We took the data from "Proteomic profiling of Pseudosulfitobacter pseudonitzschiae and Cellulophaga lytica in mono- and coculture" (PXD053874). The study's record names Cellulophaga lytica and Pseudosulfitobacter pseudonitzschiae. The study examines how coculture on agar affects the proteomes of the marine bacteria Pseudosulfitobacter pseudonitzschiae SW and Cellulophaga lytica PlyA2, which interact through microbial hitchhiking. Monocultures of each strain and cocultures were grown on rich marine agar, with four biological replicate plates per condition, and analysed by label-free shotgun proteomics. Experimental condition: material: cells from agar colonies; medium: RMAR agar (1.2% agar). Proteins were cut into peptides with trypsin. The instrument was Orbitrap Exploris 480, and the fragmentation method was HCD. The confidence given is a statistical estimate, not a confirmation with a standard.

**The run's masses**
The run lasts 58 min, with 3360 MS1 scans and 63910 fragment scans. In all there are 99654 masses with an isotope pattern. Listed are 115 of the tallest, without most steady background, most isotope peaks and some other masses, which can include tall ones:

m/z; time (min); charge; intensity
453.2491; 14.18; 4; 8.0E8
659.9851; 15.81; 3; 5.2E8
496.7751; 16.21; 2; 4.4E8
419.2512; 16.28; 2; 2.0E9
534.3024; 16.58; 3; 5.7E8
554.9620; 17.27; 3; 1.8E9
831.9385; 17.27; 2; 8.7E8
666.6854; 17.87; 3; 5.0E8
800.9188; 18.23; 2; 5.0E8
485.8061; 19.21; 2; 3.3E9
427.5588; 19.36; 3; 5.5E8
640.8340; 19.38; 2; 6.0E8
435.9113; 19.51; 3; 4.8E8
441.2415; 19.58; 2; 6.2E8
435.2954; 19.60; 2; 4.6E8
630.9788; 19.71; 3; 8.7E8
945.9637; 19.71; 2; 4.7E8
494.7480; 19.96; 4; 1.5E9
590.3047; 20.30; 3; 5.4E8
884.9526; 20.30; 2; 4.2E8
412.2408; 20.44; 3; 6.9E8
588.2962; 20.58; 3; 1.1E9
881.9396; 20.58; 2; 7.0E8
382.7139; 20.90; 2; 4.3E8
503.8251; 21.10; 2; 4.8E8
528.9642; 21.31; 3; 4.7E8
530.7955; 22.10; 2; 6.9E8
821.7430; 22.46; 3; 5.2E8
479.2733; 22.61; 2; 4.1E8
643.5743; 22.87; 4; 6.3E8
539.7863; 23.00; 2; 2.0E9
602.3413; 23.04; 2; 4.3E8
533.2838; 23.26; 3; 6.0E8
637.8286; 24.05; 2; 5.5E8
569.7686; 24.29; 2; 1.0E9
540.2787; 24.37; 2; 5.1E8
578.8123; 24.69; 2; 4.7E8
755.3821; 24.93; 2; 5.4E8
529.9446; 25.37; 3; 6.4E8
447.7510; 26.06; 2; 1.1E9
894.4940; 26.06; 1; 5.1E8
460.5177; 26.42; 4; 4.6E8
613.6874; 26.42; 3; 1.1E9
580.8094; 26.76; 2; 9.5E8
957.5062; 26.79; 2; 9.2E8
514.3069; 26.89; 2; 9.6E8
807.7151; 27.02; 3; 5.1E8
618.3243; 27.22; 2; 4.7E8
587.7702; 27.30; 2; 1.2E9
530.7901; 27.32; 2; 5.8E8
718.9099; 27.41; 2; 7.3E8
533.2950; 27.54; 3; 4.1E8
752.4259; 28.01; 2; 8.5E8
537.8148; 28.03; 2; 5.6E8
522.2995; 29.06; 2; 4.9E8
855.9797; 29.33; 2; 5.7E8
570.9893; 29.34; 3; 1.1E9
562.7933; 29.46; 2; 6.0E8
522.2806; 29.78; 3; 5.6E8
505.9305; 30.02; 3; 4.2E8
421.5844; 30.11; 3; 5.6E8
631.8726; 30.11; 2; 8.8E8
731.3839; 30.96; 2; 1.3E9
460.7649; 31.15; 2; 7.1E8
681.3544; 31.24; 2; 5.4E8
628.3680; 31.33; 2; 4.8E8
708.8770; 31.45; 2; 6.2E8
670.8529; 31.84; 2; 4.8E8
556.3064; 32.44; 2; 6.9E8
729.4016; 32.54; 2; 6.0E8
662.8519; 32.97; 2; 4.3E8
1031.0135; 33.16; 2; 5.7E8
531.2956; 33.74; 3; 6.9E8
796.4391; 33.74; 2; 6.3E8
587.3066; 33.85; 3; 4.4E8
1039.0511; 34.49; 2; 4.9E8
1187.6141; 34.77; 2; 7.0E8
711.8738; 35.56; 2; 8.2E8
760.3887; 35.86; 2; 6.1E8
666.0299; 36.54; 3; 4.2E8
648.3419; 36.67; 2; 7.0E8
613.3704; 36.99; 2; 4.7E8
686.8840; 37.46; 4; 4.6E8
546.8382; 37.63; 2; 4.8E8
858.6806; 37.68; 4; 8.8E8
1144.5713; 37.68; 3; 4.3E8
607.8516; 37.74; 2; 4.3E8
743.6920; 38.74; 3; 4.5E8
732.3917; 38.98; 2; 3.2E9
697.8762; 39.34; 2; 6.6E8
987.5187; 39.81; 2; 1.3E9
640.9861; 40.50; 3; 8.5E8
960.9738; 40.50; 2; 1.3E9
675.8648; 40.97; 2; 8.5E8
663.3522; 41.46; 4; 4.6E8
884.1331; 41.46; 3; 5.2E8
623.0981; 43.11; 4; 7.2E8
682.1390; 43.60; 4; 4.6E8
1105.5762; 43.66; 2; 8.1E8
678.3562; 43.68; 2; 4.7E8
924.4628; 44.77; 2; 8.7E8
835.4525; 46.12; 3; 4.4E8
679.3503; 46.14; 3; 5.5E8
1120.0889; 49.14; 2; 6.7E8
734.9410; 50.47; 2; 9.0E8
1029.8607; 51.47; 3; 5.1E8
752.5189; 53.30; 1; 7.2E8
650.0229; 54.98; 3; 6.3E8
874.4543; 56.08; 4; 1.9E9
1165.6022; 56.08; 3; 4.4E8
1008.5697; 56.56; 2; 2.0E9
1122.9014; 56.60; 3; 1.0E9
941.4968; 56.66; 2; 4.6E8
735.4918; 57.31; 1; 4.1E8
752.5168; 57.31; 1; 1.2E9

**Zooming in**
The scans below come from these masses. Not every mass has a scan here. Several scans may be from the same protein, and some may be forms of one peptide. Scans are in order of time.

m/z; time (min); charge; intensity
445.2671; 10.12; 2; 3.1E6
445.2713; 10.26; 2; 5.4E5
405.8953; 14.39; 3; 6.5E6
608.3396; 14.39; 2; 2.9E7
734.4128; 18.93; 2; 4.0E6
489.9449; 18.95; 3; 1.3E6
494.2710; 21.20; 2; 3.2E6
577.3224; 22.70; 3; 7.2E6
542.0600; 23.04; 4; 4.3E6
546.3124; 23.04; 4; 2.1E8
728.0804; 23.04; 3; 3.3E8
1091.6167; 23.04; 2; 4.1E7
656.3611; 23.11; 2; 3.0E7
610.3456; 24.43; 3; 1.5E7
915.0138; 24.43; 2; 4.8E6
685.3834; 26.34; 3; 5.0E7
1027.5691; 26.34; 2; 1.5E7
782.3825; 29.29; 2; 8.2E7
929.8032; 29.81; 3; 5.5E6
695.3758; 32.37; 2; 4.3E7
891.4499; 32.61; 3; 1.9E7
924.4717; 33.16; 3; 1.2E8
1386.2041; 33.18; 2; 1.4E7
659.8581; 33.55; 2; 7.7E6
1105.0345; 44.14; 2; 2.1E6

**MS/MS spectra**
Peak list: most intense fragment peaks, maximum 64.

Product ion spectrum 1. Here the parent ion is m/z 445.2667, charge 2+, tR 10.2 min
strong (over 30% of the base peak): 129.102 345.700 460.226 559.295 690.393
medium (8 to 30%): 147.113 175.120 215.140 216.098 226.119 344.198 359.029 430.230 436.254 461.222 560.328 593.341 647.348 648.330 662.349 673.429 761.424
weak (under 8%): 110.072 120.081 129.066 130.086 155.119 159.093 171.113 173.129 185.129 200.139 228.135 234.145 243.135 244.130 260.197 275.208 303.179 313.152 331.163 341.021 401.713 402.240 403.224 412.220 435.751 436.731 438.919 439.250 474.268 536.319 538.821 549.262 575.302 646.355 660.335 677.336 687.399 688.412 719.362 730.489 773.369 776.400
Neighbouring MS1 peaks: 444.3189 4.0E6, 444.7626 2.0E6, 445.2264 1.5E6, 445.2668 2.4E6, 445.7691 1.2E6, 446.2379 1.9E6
Ion assignments: 175.120 [y1], 536.319 [y4], 593.341 [y5], 690.393 [y6], 345.700 [y6(2+)], 761.424 [y7], 200.139 [b2], 226.119 [internal APG]
Putative IDs:
#1 KAPGVVYR [confident, 99%]
From: ATP synthase subunit alpha (atpA, F0RHV5)

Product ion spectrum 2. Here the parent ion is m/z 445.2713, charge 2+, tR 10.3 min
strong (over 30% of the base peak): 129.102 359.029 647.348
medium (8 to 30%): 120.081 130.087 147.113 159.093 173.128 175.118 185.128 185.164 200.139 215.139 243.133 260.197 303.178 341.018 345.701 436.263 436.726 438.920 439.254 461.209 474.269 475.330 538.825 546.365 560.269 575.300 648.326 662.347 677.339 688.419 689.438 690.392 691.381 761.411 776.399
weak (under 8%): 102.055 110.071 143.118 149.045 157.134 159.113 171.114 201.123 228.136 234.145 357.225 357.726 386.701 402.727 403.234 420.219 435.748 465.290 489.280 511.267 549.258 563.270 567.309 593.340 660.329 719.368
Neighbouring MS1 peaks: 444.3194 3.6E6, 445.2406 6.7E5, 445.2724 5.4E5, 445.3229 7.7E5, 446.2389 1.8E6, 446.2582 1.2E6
Same precursor as scan 1 and at about the same time. Shared peaks include scan 1's b2, y1, y5, y6 and y6(2+).
Ion assignments: 175.118 [y1], 593.340 [y5], 690.392 [y6], 345.701 [y6(2+)], 200.139 [b2], 420.219 [y3-NH3], 436.263 [precursor-H2O(2+)]
Putative IDs:
#1 KAPGVVYR [fairly confident, 85%]
From: ATP synthase subunit alpha (atpA, F0RHV5)

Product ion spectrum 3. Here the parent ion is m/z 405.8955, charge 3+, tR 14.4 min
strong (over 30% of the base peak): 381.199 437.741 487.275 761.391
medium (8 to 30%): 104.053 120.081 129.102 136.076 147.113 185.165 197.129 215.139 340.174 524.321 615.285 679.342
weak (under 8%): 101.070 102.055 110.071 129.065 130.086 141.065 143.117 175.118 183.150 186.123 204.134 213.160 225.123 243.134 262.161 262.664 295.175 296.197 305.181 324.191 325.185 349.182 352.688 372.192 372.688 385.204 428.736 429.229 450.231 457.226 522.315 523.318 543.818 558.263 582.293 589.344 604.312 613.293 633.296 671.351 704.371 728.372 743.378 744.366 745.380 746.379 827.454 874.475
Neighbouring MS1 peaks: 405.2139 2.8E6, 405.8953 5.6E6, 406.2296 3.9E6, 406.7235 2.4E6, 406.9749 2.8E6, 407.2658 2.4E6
Ion assignments: 147.113 [y1], 204.134 [y2], 305.181 [y3], 589.344 [y5], 295.175 [y5(2+)], 704.371 [y6], 352.688 [y6(2+)], 761.391 [y7], 381.199 [y7(2+)], 874.475 [y8], 437.741 [y8(2+)], 487.275 [y9(2+)], 325.185 [y9(3+)], 543.818 [y10(2+)], 243.134 [b2], 129.102 [y1-H2O], 130.086 [y1-NH3], 186.123 [y2-H2O], 743.378 [y7-H2O], 744.366 [y7-NH3], 372.192 [y7-H2O(2+)], 372.688 [y7-NH3(2+)], 428.736 [y8-H2O(2+)], 429.229 [y8-NH3(2+)], 225.123 [b2-H2O], 324.191 [b3-H2O], 102.055 [a1], 215.139 [a2], 185.165 [internal LV-CO], 213.160 [internal LV], 101.070 [Q immonium]
Putative IDs:
#1 ELVIGDRQTGK [confident, 99%]
From: ATP synthase subunit alpha (atpA, F0RHV5)

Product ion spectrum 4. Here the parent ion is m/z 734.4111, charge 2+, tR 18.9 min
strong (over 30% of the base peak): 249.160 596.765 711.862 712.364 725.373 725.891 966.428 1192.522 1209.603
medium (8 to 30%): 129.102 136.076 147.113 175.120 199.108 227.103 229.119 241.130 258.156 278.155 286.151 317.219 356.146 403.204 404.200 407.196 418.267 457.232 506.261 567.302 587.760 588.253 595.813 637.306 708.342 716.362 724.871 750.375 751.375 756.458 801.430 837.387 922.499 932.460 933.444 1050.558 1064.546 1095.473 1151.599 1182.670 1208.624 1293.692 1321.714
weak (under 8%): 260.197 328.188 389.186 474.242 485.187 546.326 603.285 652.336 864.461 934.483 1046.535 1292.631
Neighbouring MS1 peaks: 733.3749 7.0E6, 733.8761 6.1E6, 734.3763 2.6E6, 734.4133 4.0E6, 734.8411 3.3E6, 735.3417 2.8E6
Ion assignments: 147.113 [y1], 260.197 [y2], 317.219 [y3], 418.267 [y4], 546.326 [y5], 756.458 [y7], 1182.670 [y11], 286.151 [b2], 712.364 [b6], 922.499 [b8], 1050.558 [b9], 1151.599 [b10], 1208.624 [b11], 1321.714 [b12], 129.102 [y1-H2O], 1293.692 [y12-H2O], 567.302 [b10-H2O(2+)], 595.813 [b11-H2O(2+)], 258.156 [a2], 725.891 [precursor-NH3(2+)]
Putative IDs:
#1 REPVTEPLQTGIK [confident, 99%]
From: ATP synthase subunit alpha (atpA, F0RHV5)

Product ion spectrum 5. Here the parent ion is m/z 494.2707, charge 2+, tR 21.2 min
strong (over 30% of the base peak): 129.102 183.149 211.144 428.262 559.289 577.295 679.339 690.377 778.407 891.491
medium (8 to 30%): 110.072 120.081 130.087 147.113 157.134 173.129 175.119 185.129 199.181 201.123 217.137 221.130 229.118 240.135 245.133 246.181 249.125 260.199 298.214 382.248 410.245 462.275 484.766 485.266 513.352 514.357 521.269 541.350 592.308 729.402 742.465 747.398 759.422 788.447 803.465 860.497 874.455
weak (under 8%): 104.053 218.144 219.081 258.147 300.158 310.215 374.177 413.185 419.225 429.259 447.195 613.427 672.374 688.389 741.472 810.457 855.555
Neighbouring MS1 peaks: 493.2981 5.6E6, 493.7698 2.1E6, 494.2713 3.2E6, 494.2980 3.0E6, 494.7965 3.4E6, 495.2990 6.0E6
Ion assignments: 175.119 [y1], 428.262 [y4], 541.350 [y5], 688.389 [y6], 759.422 [y7], 874.455 [y8], 229.118 [b2], 300.158 [b3], 447.195 [b4], 810.457 [y8-CH4SO], 201.123 [a2], 462.275 [precursor-CH4SO(2+)], 485.266 [precursor-H2O(2+)], 104.053 [M immonium]
Putative IDs:
#1 IDAM[Oxidation]IPVGR [fairly confident, 90%]
From: ATP synthase subunit alpha (atpA, F0RHV5)

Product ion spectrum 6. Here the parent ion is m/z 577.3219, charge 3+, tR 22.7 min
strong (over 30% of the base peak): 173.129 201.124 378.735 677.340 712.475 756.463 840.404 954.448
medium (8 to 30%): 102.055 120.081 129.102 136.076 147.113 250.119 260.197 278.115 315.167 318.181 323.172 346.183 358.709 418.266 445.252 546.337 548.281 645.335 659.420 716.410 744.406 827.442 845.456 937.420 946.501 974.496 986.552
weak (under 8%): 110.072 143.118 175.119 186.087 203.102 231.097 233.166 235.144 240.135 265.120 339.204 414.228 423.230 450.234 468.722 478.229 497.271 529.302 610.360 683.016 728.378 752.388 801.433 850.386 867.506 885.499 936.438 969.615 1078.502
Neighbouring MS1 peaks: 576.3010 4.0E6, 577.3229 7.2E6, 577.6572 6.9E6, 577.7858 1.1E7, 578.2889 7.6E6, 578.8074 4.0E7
Compared with scan 4, the neutral mass is about 262.14 Da heavier. The peaks in common include scan 4's y1, y2, y4 and y7. Moved by the same mass: that scan's b2 to 548.281 (b4 here), b6 to 974.496 (b8 here).
Ion assignments: 147.113 [y1], 260.197 [y2], 418.266 [y4], 756.463 [y7], 378.735 [y7(2+)], 885.499 [y8], 986.552 [y9], 548.281 [b4], 645.335 [b5], 323.172 [b5(2+)], 744.406 [b6], 845.456 [b7], 423.230 [b7(2+)], 974.496 [b8], 129.102 [y1-H2O], 201.124 [y4-NH3(2+)], 529.302 [y5-NH3], 827.442 [b7-H2O], 414.228 [b7-H2O(2+)], 235.144 [a2], 716.410 [a6], 946.501 [a8], 339.204 [internal PLQ], 497.271 [internal PLQTG], 610.360 [internal PLQTGI], 102.055 [E immonium], 136.076 [Y immonium]
Putative IDs:
#1 VYREPVTEPLQTGIK [confident, 99%]
From: ATP synthase subunit alpha (atpA, F0RHV5)

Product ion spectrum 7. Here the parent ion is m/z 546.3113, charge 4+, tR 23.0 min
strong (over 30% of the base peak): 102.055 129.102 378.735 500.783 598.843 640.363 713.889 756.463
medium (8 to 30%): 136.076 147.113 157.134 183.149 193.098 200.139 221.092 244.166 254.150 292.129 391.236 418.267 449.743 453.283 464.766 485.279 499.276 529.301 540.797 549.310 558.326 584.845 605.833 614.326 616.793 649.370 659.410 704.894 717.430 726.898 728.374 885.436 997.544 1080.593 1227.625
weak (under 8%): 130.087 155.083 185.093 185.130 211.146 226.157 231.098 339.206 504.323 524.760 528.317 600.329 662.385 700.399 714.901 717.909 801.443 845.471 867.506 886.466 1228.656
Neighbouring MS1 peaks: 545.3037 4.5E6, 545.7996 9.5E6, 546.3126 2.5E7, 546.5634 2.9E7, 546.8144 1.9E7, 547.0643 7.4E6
Relative to scan 6, the neutral mass is about 452.27 Da heavier. Shared peaks include scan 6's y1, y4, y7 and y7(2+). Shifted by that mass, divided by the ion's charge: scan 6's b5(2+) to 549.310 (b10(2+) here), b7(2+) to 649.370 (b12(2+) here).
Ion assignments: 147.113 [y1], 418.267 [y4], 659.410 [y6], 756.463 [y7], 378.735 [y7(2+)], 200.139 [b2], 453.283 [b5], 500.783 [b9(2+)], 549.310 [b10(2+)], 598.843 [b11(2+)], 649.370 [b12(2+)], 713.889 [b13(2+)], 129.102 [y1-H2O], 130.087 [y1-NH3], 528.317 [y5-H2O], 529.301 [y5-NH3], 1080.593 [b10-NH3], 540.797 [b10-NH3(2+)], 640.363 [b12-H2O(2+)], 155.083 [internal PG], 183.149 [internal PL-CO], 211.146 [internal PL], 231.098 [internal TE], 254.150 [internal PGV], 339.206 [internal PLQ], 102.055 [E immonium], 136.076 [Y immonium]
Putative IDs:
#1 KAPGVVYREPVTEPLQTGIK [confident, 99%]
From: ATP synthase subunit alpha (atpA, F0RHV5)

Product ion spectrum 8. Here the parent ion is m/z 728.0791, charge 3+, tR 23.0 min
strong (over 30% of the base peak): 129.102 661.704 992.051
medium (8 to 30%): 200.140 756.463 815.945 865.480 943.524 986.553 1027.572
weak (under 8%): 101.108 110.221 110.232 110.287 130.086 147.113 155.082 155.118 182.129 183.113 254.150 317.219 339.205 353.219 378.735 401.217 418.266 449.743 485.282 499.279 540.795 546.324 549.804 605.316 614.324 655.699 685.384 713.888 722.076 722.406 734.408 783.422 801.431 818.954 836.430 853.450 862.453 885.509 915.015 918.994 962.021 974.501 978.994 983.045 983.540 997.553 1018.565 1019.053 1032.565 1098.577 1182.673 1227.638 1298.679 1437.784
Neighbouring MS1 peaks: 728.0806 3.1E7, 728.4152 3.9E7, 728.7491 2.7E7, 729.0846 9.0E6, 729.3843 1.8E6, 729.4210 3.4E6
Same neutral mass as scan 7, in a different charge state and at about the same time. Recurring here: that scan's b2, b13(2+), y1, y4, y7 and y7(2+).
Ion assignments: 147.113 [y1], 317.219 [y3], 418.266 [y4], 546.324 [y5], 756.463 [y7], 378.735 [y7(2+)], 885.509 [y8], 986.553 [y9], 1182.673 [y11], 734.408 [y13(2+)], 815.945 [y14(2+)], 865.480 [y15(2+)], 915.015 [y16(2+)], 943.524 [y17(2+)], 992.051 [y18(2+)], 661.704 [y18(3+)], 1027.572 [y19(2+)], 685.384 [y19(3+)], 200.140 [b2], 713.888 [b13(2+)], 818.954 [b15(2+)], 962.021 [b18(2+)], 1018.565 [b19(2+)], 129.102 [y1-H2O], 130.086 [y1-NH3], 983.045 [y18-H2O(2+)], 1019.053 [y19-NH3(2+)], 182.129 [b2-H2O], 183.113 [b2-NH3], 983.540 [b9-NH3], 540.795 [b10-NH3(2+)], 101.108 [a1], 722.076 [precursor-H2O(3+)], 722.406 [precursor-NH3(3+)], 155.082 [internal PG], 254.150 [internal PGV], 339.205 [internal PLQ], 353.219 [internal PGVV]
Putative IDs:
#1 KAPGVVYREPVTEPLQTGIK [confident, 99%]
From: ATP synthase subunit alpha (atpA, F0RHV5)

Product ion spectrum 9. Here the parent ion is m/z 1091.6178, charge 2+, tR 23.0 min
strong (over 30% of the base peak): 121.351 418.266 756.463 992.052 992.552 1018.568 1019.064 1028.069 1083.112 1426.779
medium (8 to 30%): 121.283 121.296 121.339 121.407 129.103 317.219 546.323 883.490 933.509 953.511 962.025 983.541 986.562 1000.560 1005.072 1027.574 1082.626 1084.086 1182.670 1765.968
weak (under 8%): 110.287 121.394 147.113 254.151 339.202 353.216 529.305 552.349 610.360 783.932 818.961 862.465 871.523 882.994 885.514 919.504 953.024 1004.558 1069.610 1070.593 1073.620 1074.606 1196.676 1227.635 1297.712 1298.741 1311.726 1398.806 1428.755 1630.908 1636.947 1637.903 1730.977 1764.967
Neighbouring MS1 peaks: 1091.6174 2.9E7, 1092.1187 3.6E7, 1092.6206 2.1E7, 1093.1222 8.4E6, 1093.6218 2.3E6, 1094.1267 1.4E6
Same neutral mass as scan 7, at another charge and at about the same time. The peaks in common include that scan's y1, y4 and y7.
Ion assignments: 147.113 [y1], 317.219 [y3], 418.266 [y4], 546.323 [y5], 756.463 [y7], 885.514 [y8], 986.562 [y9], 1182.670 [y11], 1311.726 [y12], 1630.908 [y14], 992.052 [y18(2+)], 1027.574 [y19(2+)], 552.349 [b6], 871.523 [b8], 1000.560 [b9], 1196.676 [b11], 1297.712 [b12], 1426.779 [b13], 818.961 [b15(2+)], 1764.967 [b16], 882.994 [b16(2+)], 933.509 [b17(2+)], 962.025 [b18(2+)], 1018.568 [b19(2+)], 129.103 [y1-H2O], 529.305 [y5-NH3], 1019.064 [y19-NH3(2+)], 983.541 [b9-NH3], 953.024 [b18-H2O(2+)], 953.511 [b18-NH3(2+)], 1082.626 [precursor-H2O(2+)], 1083.112 [precursor-NH3(2+)], 254.151 [internal PGV], 339.202 [internal PLQ], 353.216 [internal PGVV], 610.360 [internal PLQTGI], 883.490 [b16(2+) 13C], 992.552 [y18(2+) 13C], 1028.069 [y19(2+) 13C], 1765.968 [b16 13C]
Putative IDs:
#1 KAPGVVYREPVTEPLQTGIK [confident, 99%]
From: ATP synthase subunit alpha (atpA, F0RHV5)

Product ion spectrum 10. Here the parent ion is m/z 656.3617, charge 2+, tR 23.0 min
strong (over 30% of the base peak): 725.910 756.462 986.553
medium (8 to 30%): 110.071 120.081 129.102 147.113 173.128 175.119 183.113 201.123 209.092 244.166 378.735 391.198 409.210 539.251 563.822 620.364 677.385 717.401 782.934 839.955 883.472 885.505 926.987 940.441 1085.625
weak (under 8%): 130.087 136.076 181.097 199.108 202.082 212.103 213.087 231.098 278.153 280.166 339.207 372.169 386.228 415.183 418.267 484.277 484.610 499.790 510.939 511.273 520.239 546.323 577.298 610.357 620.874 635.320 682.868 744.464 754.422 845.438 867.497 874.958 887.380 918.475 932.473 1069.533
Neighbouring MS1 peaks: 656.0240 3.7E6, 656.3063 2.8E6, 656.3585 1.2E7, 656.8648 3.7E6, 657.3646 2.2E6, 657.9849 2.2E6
Compared with scan 4, this peptide measures about 156.10 Da lighter. Shared peaks include that scan's y1, y4, y5 and y7.
Ion assignments: 147.113 [y1], 418.267 [y4], 546.323 [y5], 756.462 [y7], 378.735 [y7(2+)], 885.505 [y8], 986.553 [y9], 1085.625 [y10], 129.102 [y1-H2O], 130.087 [y1-NH3], 867.497 [y8-H2O], 209.092 [b2-H2O], 409.210 [b4-H2O], 199.108 [a2], 610.357 [internal PLQTGI]
Putative IDs:
#1 EPVTEPLQTGIK [confident, 99%]
From: ATP synthase subunit alpha (atpA, F0RHV5)

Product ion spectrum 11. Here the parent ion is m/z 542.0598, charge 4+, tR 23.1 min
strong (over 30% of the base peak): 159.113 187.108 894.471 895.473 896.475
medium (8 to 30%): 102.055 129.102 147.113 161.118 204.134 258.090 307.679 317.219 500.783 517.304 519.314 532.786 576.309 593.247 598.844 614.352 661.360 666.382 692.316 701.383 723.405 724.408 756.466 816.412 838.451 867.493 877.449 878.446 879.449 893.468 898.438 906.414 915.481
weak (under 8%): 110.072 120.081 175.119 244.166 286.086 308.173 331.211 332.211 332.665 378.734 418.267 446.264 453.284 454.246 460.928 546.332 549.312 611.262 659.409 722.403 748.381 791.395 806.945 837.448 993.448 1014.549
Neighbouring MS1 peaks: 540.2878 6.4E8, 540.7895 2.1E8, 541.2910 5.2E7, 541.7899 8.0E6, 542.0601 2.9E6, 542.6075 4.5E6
Ion assignments: none made
Putative IDs: unassigned

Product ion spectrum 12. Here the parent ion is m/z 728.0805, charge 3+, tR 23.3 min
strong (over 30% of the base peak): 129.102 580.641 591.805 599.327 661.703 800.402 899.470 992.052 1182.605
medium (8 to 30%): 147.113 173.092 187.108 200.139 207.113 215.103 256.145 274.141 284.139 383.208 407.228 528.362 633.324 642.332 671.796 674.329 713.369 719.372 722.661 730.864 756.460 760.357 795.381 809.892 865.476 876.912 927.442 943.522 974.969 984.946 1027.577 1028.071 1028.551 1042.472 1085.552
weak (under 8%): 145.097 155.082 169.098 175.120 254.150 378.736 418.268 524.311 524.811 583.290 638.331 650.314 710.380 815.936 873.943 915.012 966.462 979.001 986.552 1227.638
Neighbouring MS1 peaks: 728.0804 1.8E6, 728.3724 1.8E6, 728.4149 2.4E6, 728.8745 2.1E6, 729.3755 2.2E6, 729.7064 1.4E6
The same neutral mass as scan 9, in a different charge state and at about the same time. Recurring here: scan 9's y1, y4, y7, y9, y18(2+) and y19(2+).
Ion assignments: 147.113 [y1], 418.268 [y4], 756.460 [y7], 378.736 [y7(2+)], 986.552 [y9], 815.936 [y14(2+)], 865.476 [y15(2+)], 915.012 [y16(2+)], 943.522 [y17(2+)], 992.052 [y18(2+)], 661.703 [y18(3+)], 1027.577 [y19(2+)], 200.139 [b2], 129.102 [y1-H2O], 169.098 [b4-NH3(2+)], 1028.071 [y19(2+) 13C]
Putative IDs:
#1 KAPGVVYREPVTEPLQTGIK [confident, 99%]
From: ATP synthase subunit alpha (atpA, F0RHV5)

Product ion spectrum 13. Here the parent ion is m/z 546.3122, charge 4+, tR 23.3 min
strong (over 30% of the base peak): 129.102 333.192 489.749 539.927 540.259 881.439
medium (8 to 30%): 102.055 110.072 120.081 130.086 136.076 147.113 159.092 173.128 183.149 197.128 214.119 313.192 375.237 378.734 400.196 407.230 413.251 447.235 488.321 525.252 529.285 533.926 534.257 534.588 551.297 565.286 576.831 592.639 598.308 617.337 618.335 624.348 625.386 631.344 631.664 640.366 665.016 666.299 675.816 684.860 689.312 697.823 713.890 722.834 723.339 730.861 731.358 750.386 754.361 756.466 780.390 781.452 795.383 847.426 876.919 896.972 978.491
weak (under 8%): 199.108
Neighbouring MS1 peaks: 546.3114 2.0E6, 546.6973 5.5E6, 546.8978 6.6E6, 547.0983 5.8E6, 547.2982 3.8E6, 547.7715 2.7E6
The same neutral mass as scan 12, at another charge and at about the same time. Shared peaks include that scan's y1, y7 and y7(2+).
Ion assignments: 147.113 [y1], 756.466 [y7], 378.734 [y7(2+)], 713.890 [b13(2+)], 129.102 [y1-H2O], 130.086 [y1-NH3], 640.366 [b12-H2O(2+)], 102.055 [E immonium], 136.076 [Y immonium]
Putative IDs:
#1 KAPGVVYREPVTEPLQTGIK [tentative, 60%]
From: ATP synthase subunit alpha (atpA, F0RHV5), if the peptide is right
Likely interfering peptide: IKGNPNLTVVGHMTDKNEGVHLISR [z=5] - 375.237 [y3], 413.251 [b4], 488.321 [y4], 624.348 [b6]

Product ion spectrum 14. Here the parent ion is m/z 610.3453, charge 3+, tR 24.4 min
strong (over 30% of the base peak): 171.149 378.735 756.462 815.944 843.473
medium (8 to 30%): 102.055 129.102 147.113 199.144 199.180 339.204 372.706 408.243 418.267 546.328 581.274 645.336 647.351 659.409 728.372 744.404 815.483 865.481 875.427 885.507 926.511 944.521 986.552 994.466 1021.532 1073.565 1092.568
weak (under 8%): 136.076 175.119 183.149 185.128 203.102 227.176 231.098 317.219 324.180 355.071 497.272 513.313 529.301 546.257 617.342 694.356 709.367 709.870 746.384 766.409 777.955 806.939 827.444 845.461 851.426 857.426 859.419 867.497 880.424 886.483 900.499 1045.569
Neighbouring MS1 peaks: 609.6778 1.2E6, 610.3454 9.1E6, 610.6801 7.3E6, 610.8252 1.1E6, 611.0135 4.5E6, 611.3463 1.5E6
Relative to scan 6, the neutral mass is about 99.07 Da heavier. Shared peaks include scan 6's y1, y4, y7, y7(2+), y8 and y9. Moved by the same mass, divided by the ion's charge: scan 6's b4 to 647.351 (b5 here), b5 to 744.404 (b6 here), b5(2+) to 372.706 (b6(2+) here), b6 to 843.473 (b7 here), b7 to 944.521 (b8 here).
Ion assignments: 147.113 [y1], 317.219 [y3], 418.267 [y4], 546.328 [y5], 659.409 [y6], 756.462 [y7], 378.735 [y7(2+)], 885.507 [y8], 986.552 [y9], 815.944 [y14(2+)], 865.481 [y15(2+)], 199.144 [b2], 647.351 [b5], 324.180 [b5(2+)], 744.404 [b6], 372.706 [b6(2+)], 843.473 [b7], 944.521 [b8], 1073.565 [b9], 129.102 [y1-H2O], 529.301 [y5-NH3], 867.497 [y8-H2O], 806.939 [y14-H2O(2+)], 926.511 [b8-H2O], 171.149 [a2], 815.483 [a7], 1045.569 [a9], 203.102 [internal TE-CO], 231.098 [internal TE], 339.204 [internal PLQ], 497.272 [internal PLQTG], 102.055 [E immonium], 136.076 [Y immonium]
Putative IDs:
#1 VVYREPVTEPLQTGIK [confident, 99%]
From: ATP synthase subunit alpha (atpA, F0RHV5)

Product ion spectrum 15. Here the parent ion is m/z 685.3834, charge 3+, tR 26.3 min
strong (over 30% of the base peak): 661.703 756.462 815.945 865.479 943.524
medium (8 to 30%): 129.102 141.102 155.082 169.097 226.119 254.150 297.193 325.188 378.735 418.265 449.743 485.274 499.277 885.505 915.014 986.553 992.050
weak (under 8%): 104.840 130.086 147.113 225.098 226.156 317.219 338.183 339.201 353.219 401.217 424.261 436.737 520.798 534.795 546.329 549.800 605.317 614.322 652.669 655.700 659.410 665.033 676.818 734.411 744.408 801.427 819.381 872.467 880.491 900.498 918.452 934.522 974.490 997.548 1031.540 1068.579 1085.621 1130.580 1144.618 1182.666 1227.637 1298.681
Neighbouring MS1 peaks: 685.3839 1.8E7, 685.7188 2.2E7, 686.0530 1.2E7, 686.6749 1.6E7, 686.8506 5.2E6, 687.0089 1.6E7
Against scan 8, the neutral mass is about 128.09 Da lighter. Recurring here: that scan's y11, y13(2+), y14(2+), y15(2+), y16(2+), y17(2+), y18(2+) and y18(3+).
Ion assignments: 147.113 [y1], 317.219 [y3], 418.265 [y4], 546.329 [y5], 659.410 [y6], 756.462 [y7], 378.735 [y7(2+)], 885.505 [y8], 986.553 [y9], 1085.621 [y10], 1182.666 [y11], 734.411 [y13(2+)], 815.945 [y14(2+)], 865.479 [y15(2+)], 915.014 [y16(2+)], 943.524 [y17(2+)], 992.050 [y18(2+)], 661.703 [y18(3+)], 169.097 [b2], 226.119 [b3], 325.188 [b4], 424.261 [b5], 872.467 [b8], 436.737 [b8(2+)], 1068.579 [b10], 534.795 [b10(2+)], 1298.681 [b12], 129.102 [y1-H2O], 130.086 [y1-NH3], 934.522 [y17-H2O(2+)], 141.102 [a2], 297.193 [a4], 155.082 [internal PG], 254.150 [internal PGV], 339.201 [internal PLQ], 353.219 [internal PGVV]
Putative IDs:
#1 APGVVYREPVTEPLQTGIK [confident, 99%]
From: ATP synthase subunit alpha (atpA, F0RHV5)

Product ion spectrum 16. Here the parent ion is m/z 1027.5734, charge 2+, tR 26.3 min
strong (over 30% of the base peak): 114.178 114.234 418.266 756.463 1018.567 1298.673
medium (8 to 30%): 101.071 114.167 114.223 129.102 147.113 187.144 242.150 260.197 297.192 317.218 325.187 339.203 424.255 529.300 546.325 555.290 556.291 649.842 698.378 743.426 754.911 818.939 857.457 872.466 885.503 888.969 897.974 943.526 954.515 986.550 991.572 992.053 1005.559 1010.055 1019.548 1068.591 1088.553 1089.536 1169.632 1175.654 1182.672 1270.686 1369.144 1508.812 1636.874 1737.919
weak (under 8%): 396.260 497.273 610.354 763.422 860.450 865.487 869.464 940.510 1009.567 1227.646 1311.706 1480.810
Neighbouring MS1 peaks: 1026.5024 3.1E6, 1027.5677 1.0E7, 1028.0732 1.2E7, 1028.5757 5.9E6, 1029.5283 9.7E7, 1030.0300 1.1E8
The same neutral mass as scan 15, in a different charge state and at about the same time. Shared peaks include scan 15's y5, y7, y8, y9, y11, y15(2+), y17(2+) and y18(2+).
Ion assignments: 147.113 [y1], 260.197 [y2], 317.218 [y3], 418.266 [y4], 546.325 [y5], 756.463 [y7], 885.503 [y8], 986.550 [y9], 1182.672 [y11], 1311.706 [y12], 865.487 [y15(2+)], 943.526 [y17(2+)], 992.053 [y18(2+)], 325.187 [b4], 424.255 [b5], 743.426 [b7], 872.466 [b8], 1068.591 [b10], 1169.632 [b11], 1298.673 [b12], 649.842 [b12(2+)], 1508.812 [b14], 754.911 [b14(2+)], 1636.874 [b15], 818.939 [b15(2+)], 1737.919 [b16], 869.464 [b16(2+)], 897.974 [b17(2+)], 954.515 [b18(2+)], 129.102 [y1-H2O], 529.300 [y5-NH3], 860.450 [b16-H2O(2+)], 888.969 [b17-H2O(2+)], 297.192 [a4], 396.260 [a5], 1270.686 [a12], 1480.810 [a14], 1018.567 [precursor-H2O(2+)], 242.150 [internal LQ], 339.203 [internal PLQ], 497.273 [internal PLQTG], 610.354 [internal PLQTGI], 101.071 [Q immonium]
Putative IDs:
#1 APGVVYREPVTEPLQTGIK [confident, 99%]
From: ATP synthase subunit alpha (atpA, F0RHV5)

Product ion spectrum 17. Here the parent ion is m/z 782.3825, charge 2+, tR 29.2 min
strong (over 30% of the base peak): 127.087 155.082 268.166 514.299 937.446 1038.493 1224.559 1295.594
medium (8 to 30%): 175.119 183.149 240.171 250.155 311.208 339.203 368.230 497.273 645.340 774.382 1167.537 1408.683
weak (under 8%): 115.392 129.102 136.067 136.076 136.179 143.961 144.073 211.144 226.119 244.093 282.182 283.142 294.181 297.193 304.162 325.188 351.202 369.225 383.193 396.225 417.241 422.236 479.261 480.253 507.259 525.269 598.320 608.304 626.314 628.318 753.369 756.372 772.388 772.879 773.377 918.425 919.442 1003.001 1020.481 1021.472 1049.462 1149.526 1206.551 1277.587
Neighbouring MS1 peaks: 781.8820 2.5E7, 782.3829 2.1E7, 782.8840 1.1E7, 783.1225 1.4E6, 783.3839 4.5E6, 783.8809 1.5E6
Ion assignments: 175.119 [y1], 304.162 [y2], 417.241 [y3], 514.299 [y4], 645.340 [y5], 774.382 [y6], 937.446 [y7], 1038.493 [y8], 1167.537 [y9], 1224.559 [y10], 1295.594 [y11], 1408.683 [y12], 753.369 [y13(2+)], 155.082 [b2], 268.166 [b3], 339.203 [b4], 396.225 [b5], 525.269 [b6], 626.314 [b7], 918.425 [b9], 1049.462 [b10], 497.273 [y4-NH3], 628.318 [y5-NH3], 756.372 [y6-H2O], 919.442 [y7-H2O], 1020.481 [y8-H2O], 1021.472 [y8-NH3], 1149.526 [y9-H2O], 1206.551 [y10-H2O], 1277.587 [y11-H2O], 250.155 [b3-H2O], 507.259 [b6-H2O], 608.304 [b7-H2O], 127.087 [a2], 240.171 [a3], 311.208 [a4], 368.230 [a5], 598.320 [a7], 772.879 [precursor-H2O(2+)], 183.149 [internal PI-CO], 211.144 [internal PI], 282.182 [internal PIA], 136.076 [Y immonium], 773.377 [precursor-H2O(2+) 13C]
Putative IDs:
#1 GPIAGETYEMPLER at M+1 [confident, 99%]
From: ATP synthase subunit alpha (atpA, F0RHV5)

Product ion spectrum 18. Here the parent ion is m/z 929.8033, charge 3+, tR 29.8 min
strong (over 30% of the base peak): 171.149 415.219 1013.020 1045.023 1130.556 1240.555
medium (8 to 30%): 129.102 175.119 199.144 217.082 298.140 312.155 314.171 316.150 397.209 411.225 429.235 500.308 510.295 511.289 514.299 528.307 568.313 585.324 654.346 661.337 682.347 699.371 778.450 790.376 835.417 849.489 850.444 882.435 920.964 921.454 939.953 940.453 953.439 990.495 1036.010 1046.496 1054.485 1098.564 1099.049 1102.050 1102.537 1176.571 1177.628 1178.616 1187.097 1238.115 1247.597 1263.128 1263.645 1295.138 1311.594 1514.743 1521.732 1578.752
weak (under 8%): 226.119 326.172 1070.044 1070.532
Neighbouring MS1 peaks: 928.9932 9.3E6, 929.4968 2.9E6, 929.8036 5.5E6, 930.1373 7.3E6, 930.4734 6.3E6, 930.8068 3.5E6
Ion assignments: 175.119 [y1], 514.299 [y4], 661.337 [y5], 790.376 [y6], 953.439 [y7], 1054.485 [y8], 1240.555 [y10], 1311.594 [y11], 1521.732 [y13], 1578.752 [y14], 882.435 [y16(2+)], 939.953 [y17(2+)], 1045.023 [y19(2+)], 1102.050 [y20(2+)], 1130.556 [y21(2+)], 1187.097 [y22(2+)], 1295.138 [y24(2+)], 199.144 [b2], 314.171 [b3], 415.219 [b4], 528.307 [b5], 585.324 [b6], 699.371 [b7], 1247.597 [y11-CH4SO], 850.444 [y16-CH4SO(2+)], 1013.020 [y19-CH4SO(2+)], 1036.010 [y19-H2O(2+)], 1070.044 [y20-CH4SO(2+)], 1263.128 [y24-CH4SO(2+)], 397.209 [b4-H2O], 510.295 [b5-H2O], 682.347 [b7-NH3], 990.495 [b20-H2O(2+)], 171.149 [a2], 500.308 [a5], 217.082 [internal DT], 298.140 [internal VDT-H2O], 316.150 [internal VDT], 326.172 [internal PID], 429.235 [internal VDTL], 511.289 [internal PIDGK], 568.313 [internal PIDGKG], 940.453 [y17(2+) 13C]
Putative IDs:
#1 VVDTLGNPIDGKGPIAGETYEM[Oxidation]PLER [confident, 99%]
From: ATP synthase subunit alpha (atpA, F0RHV5)

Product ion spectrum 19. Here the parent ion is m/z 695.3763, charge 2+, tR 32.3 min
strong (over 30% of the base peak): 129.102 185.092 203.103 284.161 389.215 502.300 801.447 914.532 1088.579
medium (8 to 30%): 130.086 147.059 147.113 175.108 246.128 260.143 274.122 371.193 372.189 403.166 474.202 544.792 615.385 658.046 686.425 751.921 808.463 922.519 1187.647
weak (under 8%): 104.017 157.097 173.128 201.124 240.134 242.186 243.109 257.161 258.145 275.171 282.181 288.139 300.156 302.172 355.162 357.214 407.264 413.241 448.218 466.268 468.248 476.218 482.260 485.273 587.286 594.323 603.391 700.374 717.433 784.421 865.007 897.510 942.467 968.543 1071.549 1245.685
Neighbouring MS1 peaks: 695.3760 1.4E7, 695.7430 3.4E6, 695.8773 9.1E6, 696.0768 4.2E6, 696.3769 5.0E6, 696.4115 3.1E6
Ion assignments: 147.113 [y1], 275.171 [y2], 389.215 [y3], 502.300 [y4], 615.385 [y5], 686.425 [y6], 801.447 [y7], 914.532 [y8], 1088.579 [y9], 544.792 [y9(2+)], 1187.647 [y10], 594.323 [y10(2+)], 203.103 [b2], 302.172 [b3], 476.218 [b4], 129.102 [y1-H2O], 130.086 [y1-NH3], 257.161 [y2-H2O], 258.145 [y2-NH3], 372.189 [y3-NH3], 485.273 [y4-NH3], 784.421 [y7-NH3], 897.510 [y8-NH3], 1071.549 [y9-NH3], 185.092 [b2-H2O], 284.161 [b3-H2O], 175.108 [a2], 173.128 [internal TV-CO], 201.124 [internal TV], 243.109 [internal NQ], 246.128 [internal VC[+71.0371]-CO], 260.143 [internal C[+71.0371]I-CO], 274.122 [internal VC[+71.0371]], 288.139 [internal C[+71.0371]I], 300.156 [internal IDA], 403.166 [internal C[+71.0371]ID], 413.241 [internal IDAI], 474.202 [internal C[+71.0371]IDA]
Putative IDs:
#1 TTVC[+71.0371]IDAILNQK [fairly confident, 90%]
From: ATP synthase subunit alpha (atpA, F0RHV5)
Likely interfering peptide: IKDILSGLANNTKNPVFLK [z=3] - 242.186 [b2], 357.214 [b3], 407.264 [y3], 603.391 [y5], 717.433 [y6]

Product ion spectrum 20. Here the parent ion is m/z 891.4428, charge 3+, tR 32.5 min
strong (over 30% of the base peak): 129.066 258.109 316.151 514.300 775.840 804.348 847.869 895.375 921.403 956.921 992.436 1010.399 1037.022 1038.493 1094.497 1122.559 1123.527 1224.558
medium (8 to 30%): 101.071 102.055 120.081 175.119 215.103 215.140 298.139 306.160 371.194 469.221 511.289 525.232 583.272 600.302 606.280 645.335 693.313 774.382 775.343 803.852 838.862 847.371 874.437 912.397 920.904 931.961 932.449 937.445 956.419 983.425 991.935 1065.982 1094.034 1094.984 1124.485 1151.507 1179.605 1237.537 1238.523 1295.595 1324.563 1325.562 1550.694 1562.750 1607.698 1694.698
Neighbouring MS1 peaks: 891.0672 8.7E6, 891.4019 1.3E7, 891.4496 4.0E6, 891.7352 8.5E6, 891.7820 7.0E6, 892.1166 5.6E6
Ion assignments: 175.119 [y1], 514.300 [y4], 645.335 [y5], 774.382 [y6], 937.445 [y7], 469.221 [y7(2+)], 1038.493 [y8], 1224.558 [y10], 1295.595 [y11], 1562.750 [y14], 874.437 [y16(2+)], 931.961 [y17(2+)], 1037.022 [y19(2+)], 1094.034 [y20(2+)], 1122.559 [y21(2+)], 215.103 [b2], 316.151 [b3], 600.302 [b6], 298.139 [b3-H2O], 583.272 [b6-NH3], 258.109 [internal AGE], 371.194 [internal IAGE], 511.289 [internal PIDGK], 102.055 [E immonium]
Putative IDs:
#1 VDTLGNPIDGKGPIAGETYEMPLER [fairly confident, 90%]
From: ATP synthase subunit alpha (atpA, F0RHV5)

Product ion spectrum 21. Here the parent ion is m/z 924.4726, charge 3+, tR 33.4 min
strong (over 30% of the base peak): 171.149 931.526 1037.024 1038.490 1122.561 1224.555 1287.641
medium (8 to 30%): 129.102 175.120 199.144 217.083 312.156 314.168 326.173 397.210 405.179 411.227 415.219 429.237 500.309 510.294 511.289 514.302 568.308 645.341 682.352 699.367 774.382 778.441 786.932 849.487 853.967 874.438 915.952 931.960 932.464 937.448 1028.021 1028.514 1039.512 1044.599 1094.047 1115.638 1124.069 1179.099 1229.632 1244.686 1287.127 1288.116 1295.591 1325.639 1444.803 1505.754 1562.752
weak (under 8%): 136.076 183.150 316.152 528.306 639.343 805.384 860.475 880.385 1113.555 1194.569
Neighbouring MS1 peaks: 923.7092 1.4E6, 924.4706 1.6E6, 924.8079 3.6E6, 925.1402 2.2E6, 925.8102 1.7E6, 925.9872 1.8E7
Against scan 18, the neutral mass is about 15.99 Da lighter. The peaks in common include scan 18's b2, b3, b4, b5, b7, y1 and y4. Shifted by that mass: that scan's y5 to 645.341, y6 to 774.382, y7 to 937.448, y8 to 1038.490, y10 to 1224.555.
Ion assignments: 175.120 [y1], 514.302 [y4], 645.341 [y5], 774.382 [y6], 937.448 [y7], 1038.490 [y8], 1224.555 [y10], 1295.591 [y11], 1505.754 [y13], 1562.752 [y14], 874.438 [y16(2+)], 931.960 [y17(2+)], 1037.024 [y19(2+)], 1094.047 [y20(2+)], 1122.561 [y21(2+)], 1179.099 [y22(2+)], 1229.632 [y23(2+)], 1287.127 [y24(2+)], 199.144 [b2], 314.168 [b3], 415.219 [b4], 528.306 [b5], 699.367 [b7], 682.352 [b14(2+)], 1028.021 [y19-H2O(2+)], 1028.514 [y19-NH3(2+)], 1113.555 [y21-H2O(2+)], 397.210 [b4-H2O], 510.294 [b5-H2O], 171.149 [a2], 500.309 [a5], 217.083 [internal DT], 316.152 [internal VDT], 326.173 [internal PID], 429.237 [internal VDTL], 511.289 [internal PIDGK], 568.308 [internal PIDGKG], 136.076 [Y immonium], 932.464 [y17(2+) 13C]
Putative IDs:
#1 VVDTLGNPIDGKGPIAGETYEMPLER [confident, 99%]
From: ATP synthase subunit alpha (atpA, F0RHV5)

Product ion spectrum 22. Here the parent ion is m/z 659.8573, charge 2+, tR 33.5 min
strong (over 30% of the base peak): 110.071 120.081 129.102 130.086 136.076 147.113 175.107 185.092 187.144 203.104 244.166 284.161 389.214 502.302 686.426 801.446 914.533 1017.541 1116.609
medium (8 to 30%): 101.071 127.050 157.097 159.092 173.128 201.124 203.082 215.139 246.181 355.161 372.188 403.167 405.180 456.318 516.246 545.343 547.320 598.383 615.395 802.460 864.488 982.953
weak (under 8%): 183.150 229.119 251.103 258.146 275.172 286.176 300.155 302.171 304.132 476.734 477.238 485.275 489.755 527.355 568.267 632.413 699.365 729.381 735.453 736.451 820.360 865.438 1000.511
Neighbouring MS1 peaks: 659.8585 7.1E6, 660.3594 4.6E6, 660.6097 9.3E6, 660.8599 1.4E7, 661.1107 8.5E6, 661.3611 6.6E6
Relative to scan 19, this peptide measures about 71.04 Da lighter. Recurring here: that scan's b3, y1, y2, y3, y4, y6, y7 and y8. Moved by the same mass: that scan's b4 to 405.180, y9 to 1017.541, y10 to 1116.609.
Ion assignments: 147.113 [y1], 275.172 [y2], 389.214 [y3], 502.302 [y4], 686.426 [y6], 801.446 [y7], 914.533 [y8], 1017.541 [y9], 1116.609 [y10], 203.104 [b2], 302.171 [b3], 405.180 [b4], 129.102 [y1-H2O], 130.086 [y1-NH3], 258.146 [y2-NH3], 372.188 [y3-NH3], 485.275 [y4-NH3], 1000.511 [y9-NH3], 185.092 [b2-H2O], 284.161 [b3-H2O], 175.107 [a2], 173.128 [internal TV-CO], 201.124 [internal TV], 229.119 [internal ID], 300.155 [internal IDA], 304.132 [internal TVC], 403.167 [internal CIDA], 101.071 [Q immonium]
Putative IDs:
#1 TTVCIDAILNQK [fairly confident, 90%]
From: ATP synthase subunit alpha (atpA, F0RHV5)

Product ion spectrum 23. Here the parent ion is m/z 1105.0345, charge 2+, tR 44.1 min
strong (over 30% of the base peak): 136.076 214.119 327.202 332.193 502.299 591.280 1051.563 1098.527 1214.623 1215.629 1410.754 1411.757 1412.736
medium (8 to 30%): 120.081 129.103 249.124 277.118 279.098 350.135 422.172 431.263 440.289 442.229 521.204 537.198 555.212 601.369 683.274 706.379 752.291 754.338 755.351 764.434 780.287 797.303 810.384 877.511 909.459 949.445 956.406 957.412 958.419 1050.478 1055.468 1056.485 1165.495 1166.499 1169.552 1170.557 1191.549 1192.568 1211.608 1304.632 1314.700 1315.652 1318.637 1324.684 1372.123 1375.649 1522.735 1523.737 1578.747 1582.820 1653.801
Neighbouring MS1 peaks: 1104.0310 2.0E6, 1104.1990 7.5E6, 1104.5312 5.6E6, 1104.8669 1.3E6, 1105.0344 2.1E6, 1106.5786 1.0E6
Ion assignments: 332.193 [y3], 431.263 [y4], 502.299 [y5], 601.369 [y6], 764.434 [y7], 877.511 [y8], 1051.563 [y9], 1214.623 [y10], 1410.754 [y12], 277.118 [b2], 555.212 [b4], 683.274 [b6], 797.303 [b7], 129.103 [y1-H2O], 422.172 [b3-H2O], 537.198 [b4-H2O], 780.287 [b7-NH3], 249.124 [a2], 327.202 [internal VAVG], 350.135 [internal YDA], 810.384 [internal PVYC[+71.0371]IY], 120.081 [F immonium], 136.076 [Y immonium], 1215.629 [y10 13C], 1411.757 [y12 13C]
Putative IDs:
#1 EFYDAGNPVYC[+71.0371]IYVAVGQK at M+2 [fairly confident, 90%]
From: ATP synthase subunit alpha (atpA, F0RHV5)

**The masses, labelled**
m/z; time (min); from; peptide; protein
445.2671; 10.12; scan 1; KAPGVVYR; atpA
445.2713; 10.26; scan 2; KAPGVVYR; atpA
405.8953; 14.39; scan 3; ELVIGDRQTGK; atpA
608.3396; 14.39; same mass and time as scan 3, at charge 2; ELVIGDRQTGK; atpA
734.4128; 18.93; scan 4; REPVTEPLQTGIK; atpA
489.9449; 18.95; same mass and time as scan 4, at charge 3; REPVTEPLQTGIK; atpA
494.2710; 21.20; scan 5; IDAM[Oxidation]IPVGR; atpA
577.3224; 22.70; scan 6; VYREPVTEPLQTGIK; atpA
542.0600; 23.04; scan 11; not assigned; -
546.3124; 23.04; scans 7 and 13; KAPGVVYREPVTEPLQTGIK; atpA
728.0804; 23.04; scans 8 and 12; KAPGVVYREPVTEPLQTGIK; atpA
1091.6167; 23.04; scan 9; KAPGVVYREPVTEPLQTGIK; atpA
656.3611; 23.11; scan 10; EPVTEPLQTGIK; atpA
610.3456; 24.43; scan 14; VVYREPVTEPLQTGIK; atpA
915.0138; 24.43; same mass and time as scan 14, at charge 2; VVYREPVTEPLQTGIK; atpA
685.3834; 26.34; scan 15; APGVVYREPVTEPLQTGIK; atpA
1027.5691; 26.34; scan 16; APGVVYREPVTEPLQTGIK; atpA
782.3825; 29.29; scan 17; GPIAGETYEMPLER at M+1; atpA
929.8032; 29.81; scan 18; VVDTLGNPIDGKGPIAGETYEM[Oxidation]PLER; atpA
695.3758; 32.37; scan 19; TTVC[+71.0371]IDAILNQK; atpA
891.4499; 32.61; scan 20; VDTLGNPIDGKGPIAGETYEMPLER; atpA
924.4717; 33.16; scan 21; VVDTLGNPIDGKGPIAGETYEMPLER; atpA
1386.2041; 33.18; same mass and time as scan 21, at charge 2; VVDTLGNPIDGKGPIAGETYEMPLER; atpA
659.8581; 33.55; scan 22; TTVCIDAILNQK; atpA
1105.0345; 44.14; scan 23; EFYDAGNPVYC[+71.0371]IYVAVGQK at M+2; atpA

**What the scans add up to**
- Scans 1, 2, 3, 4, 5, 6, 7, 8, 9, 10, 12, 14, 15, 16, 17, 18, 19, 20, 21, 22 and 23: 14 peptides of ATP synthase subunit alpha (atpA, F0RHV5). These scans cover residues 108-153, 155-163 and 167-208 of its 526 residues. Scan 13 may belong here too.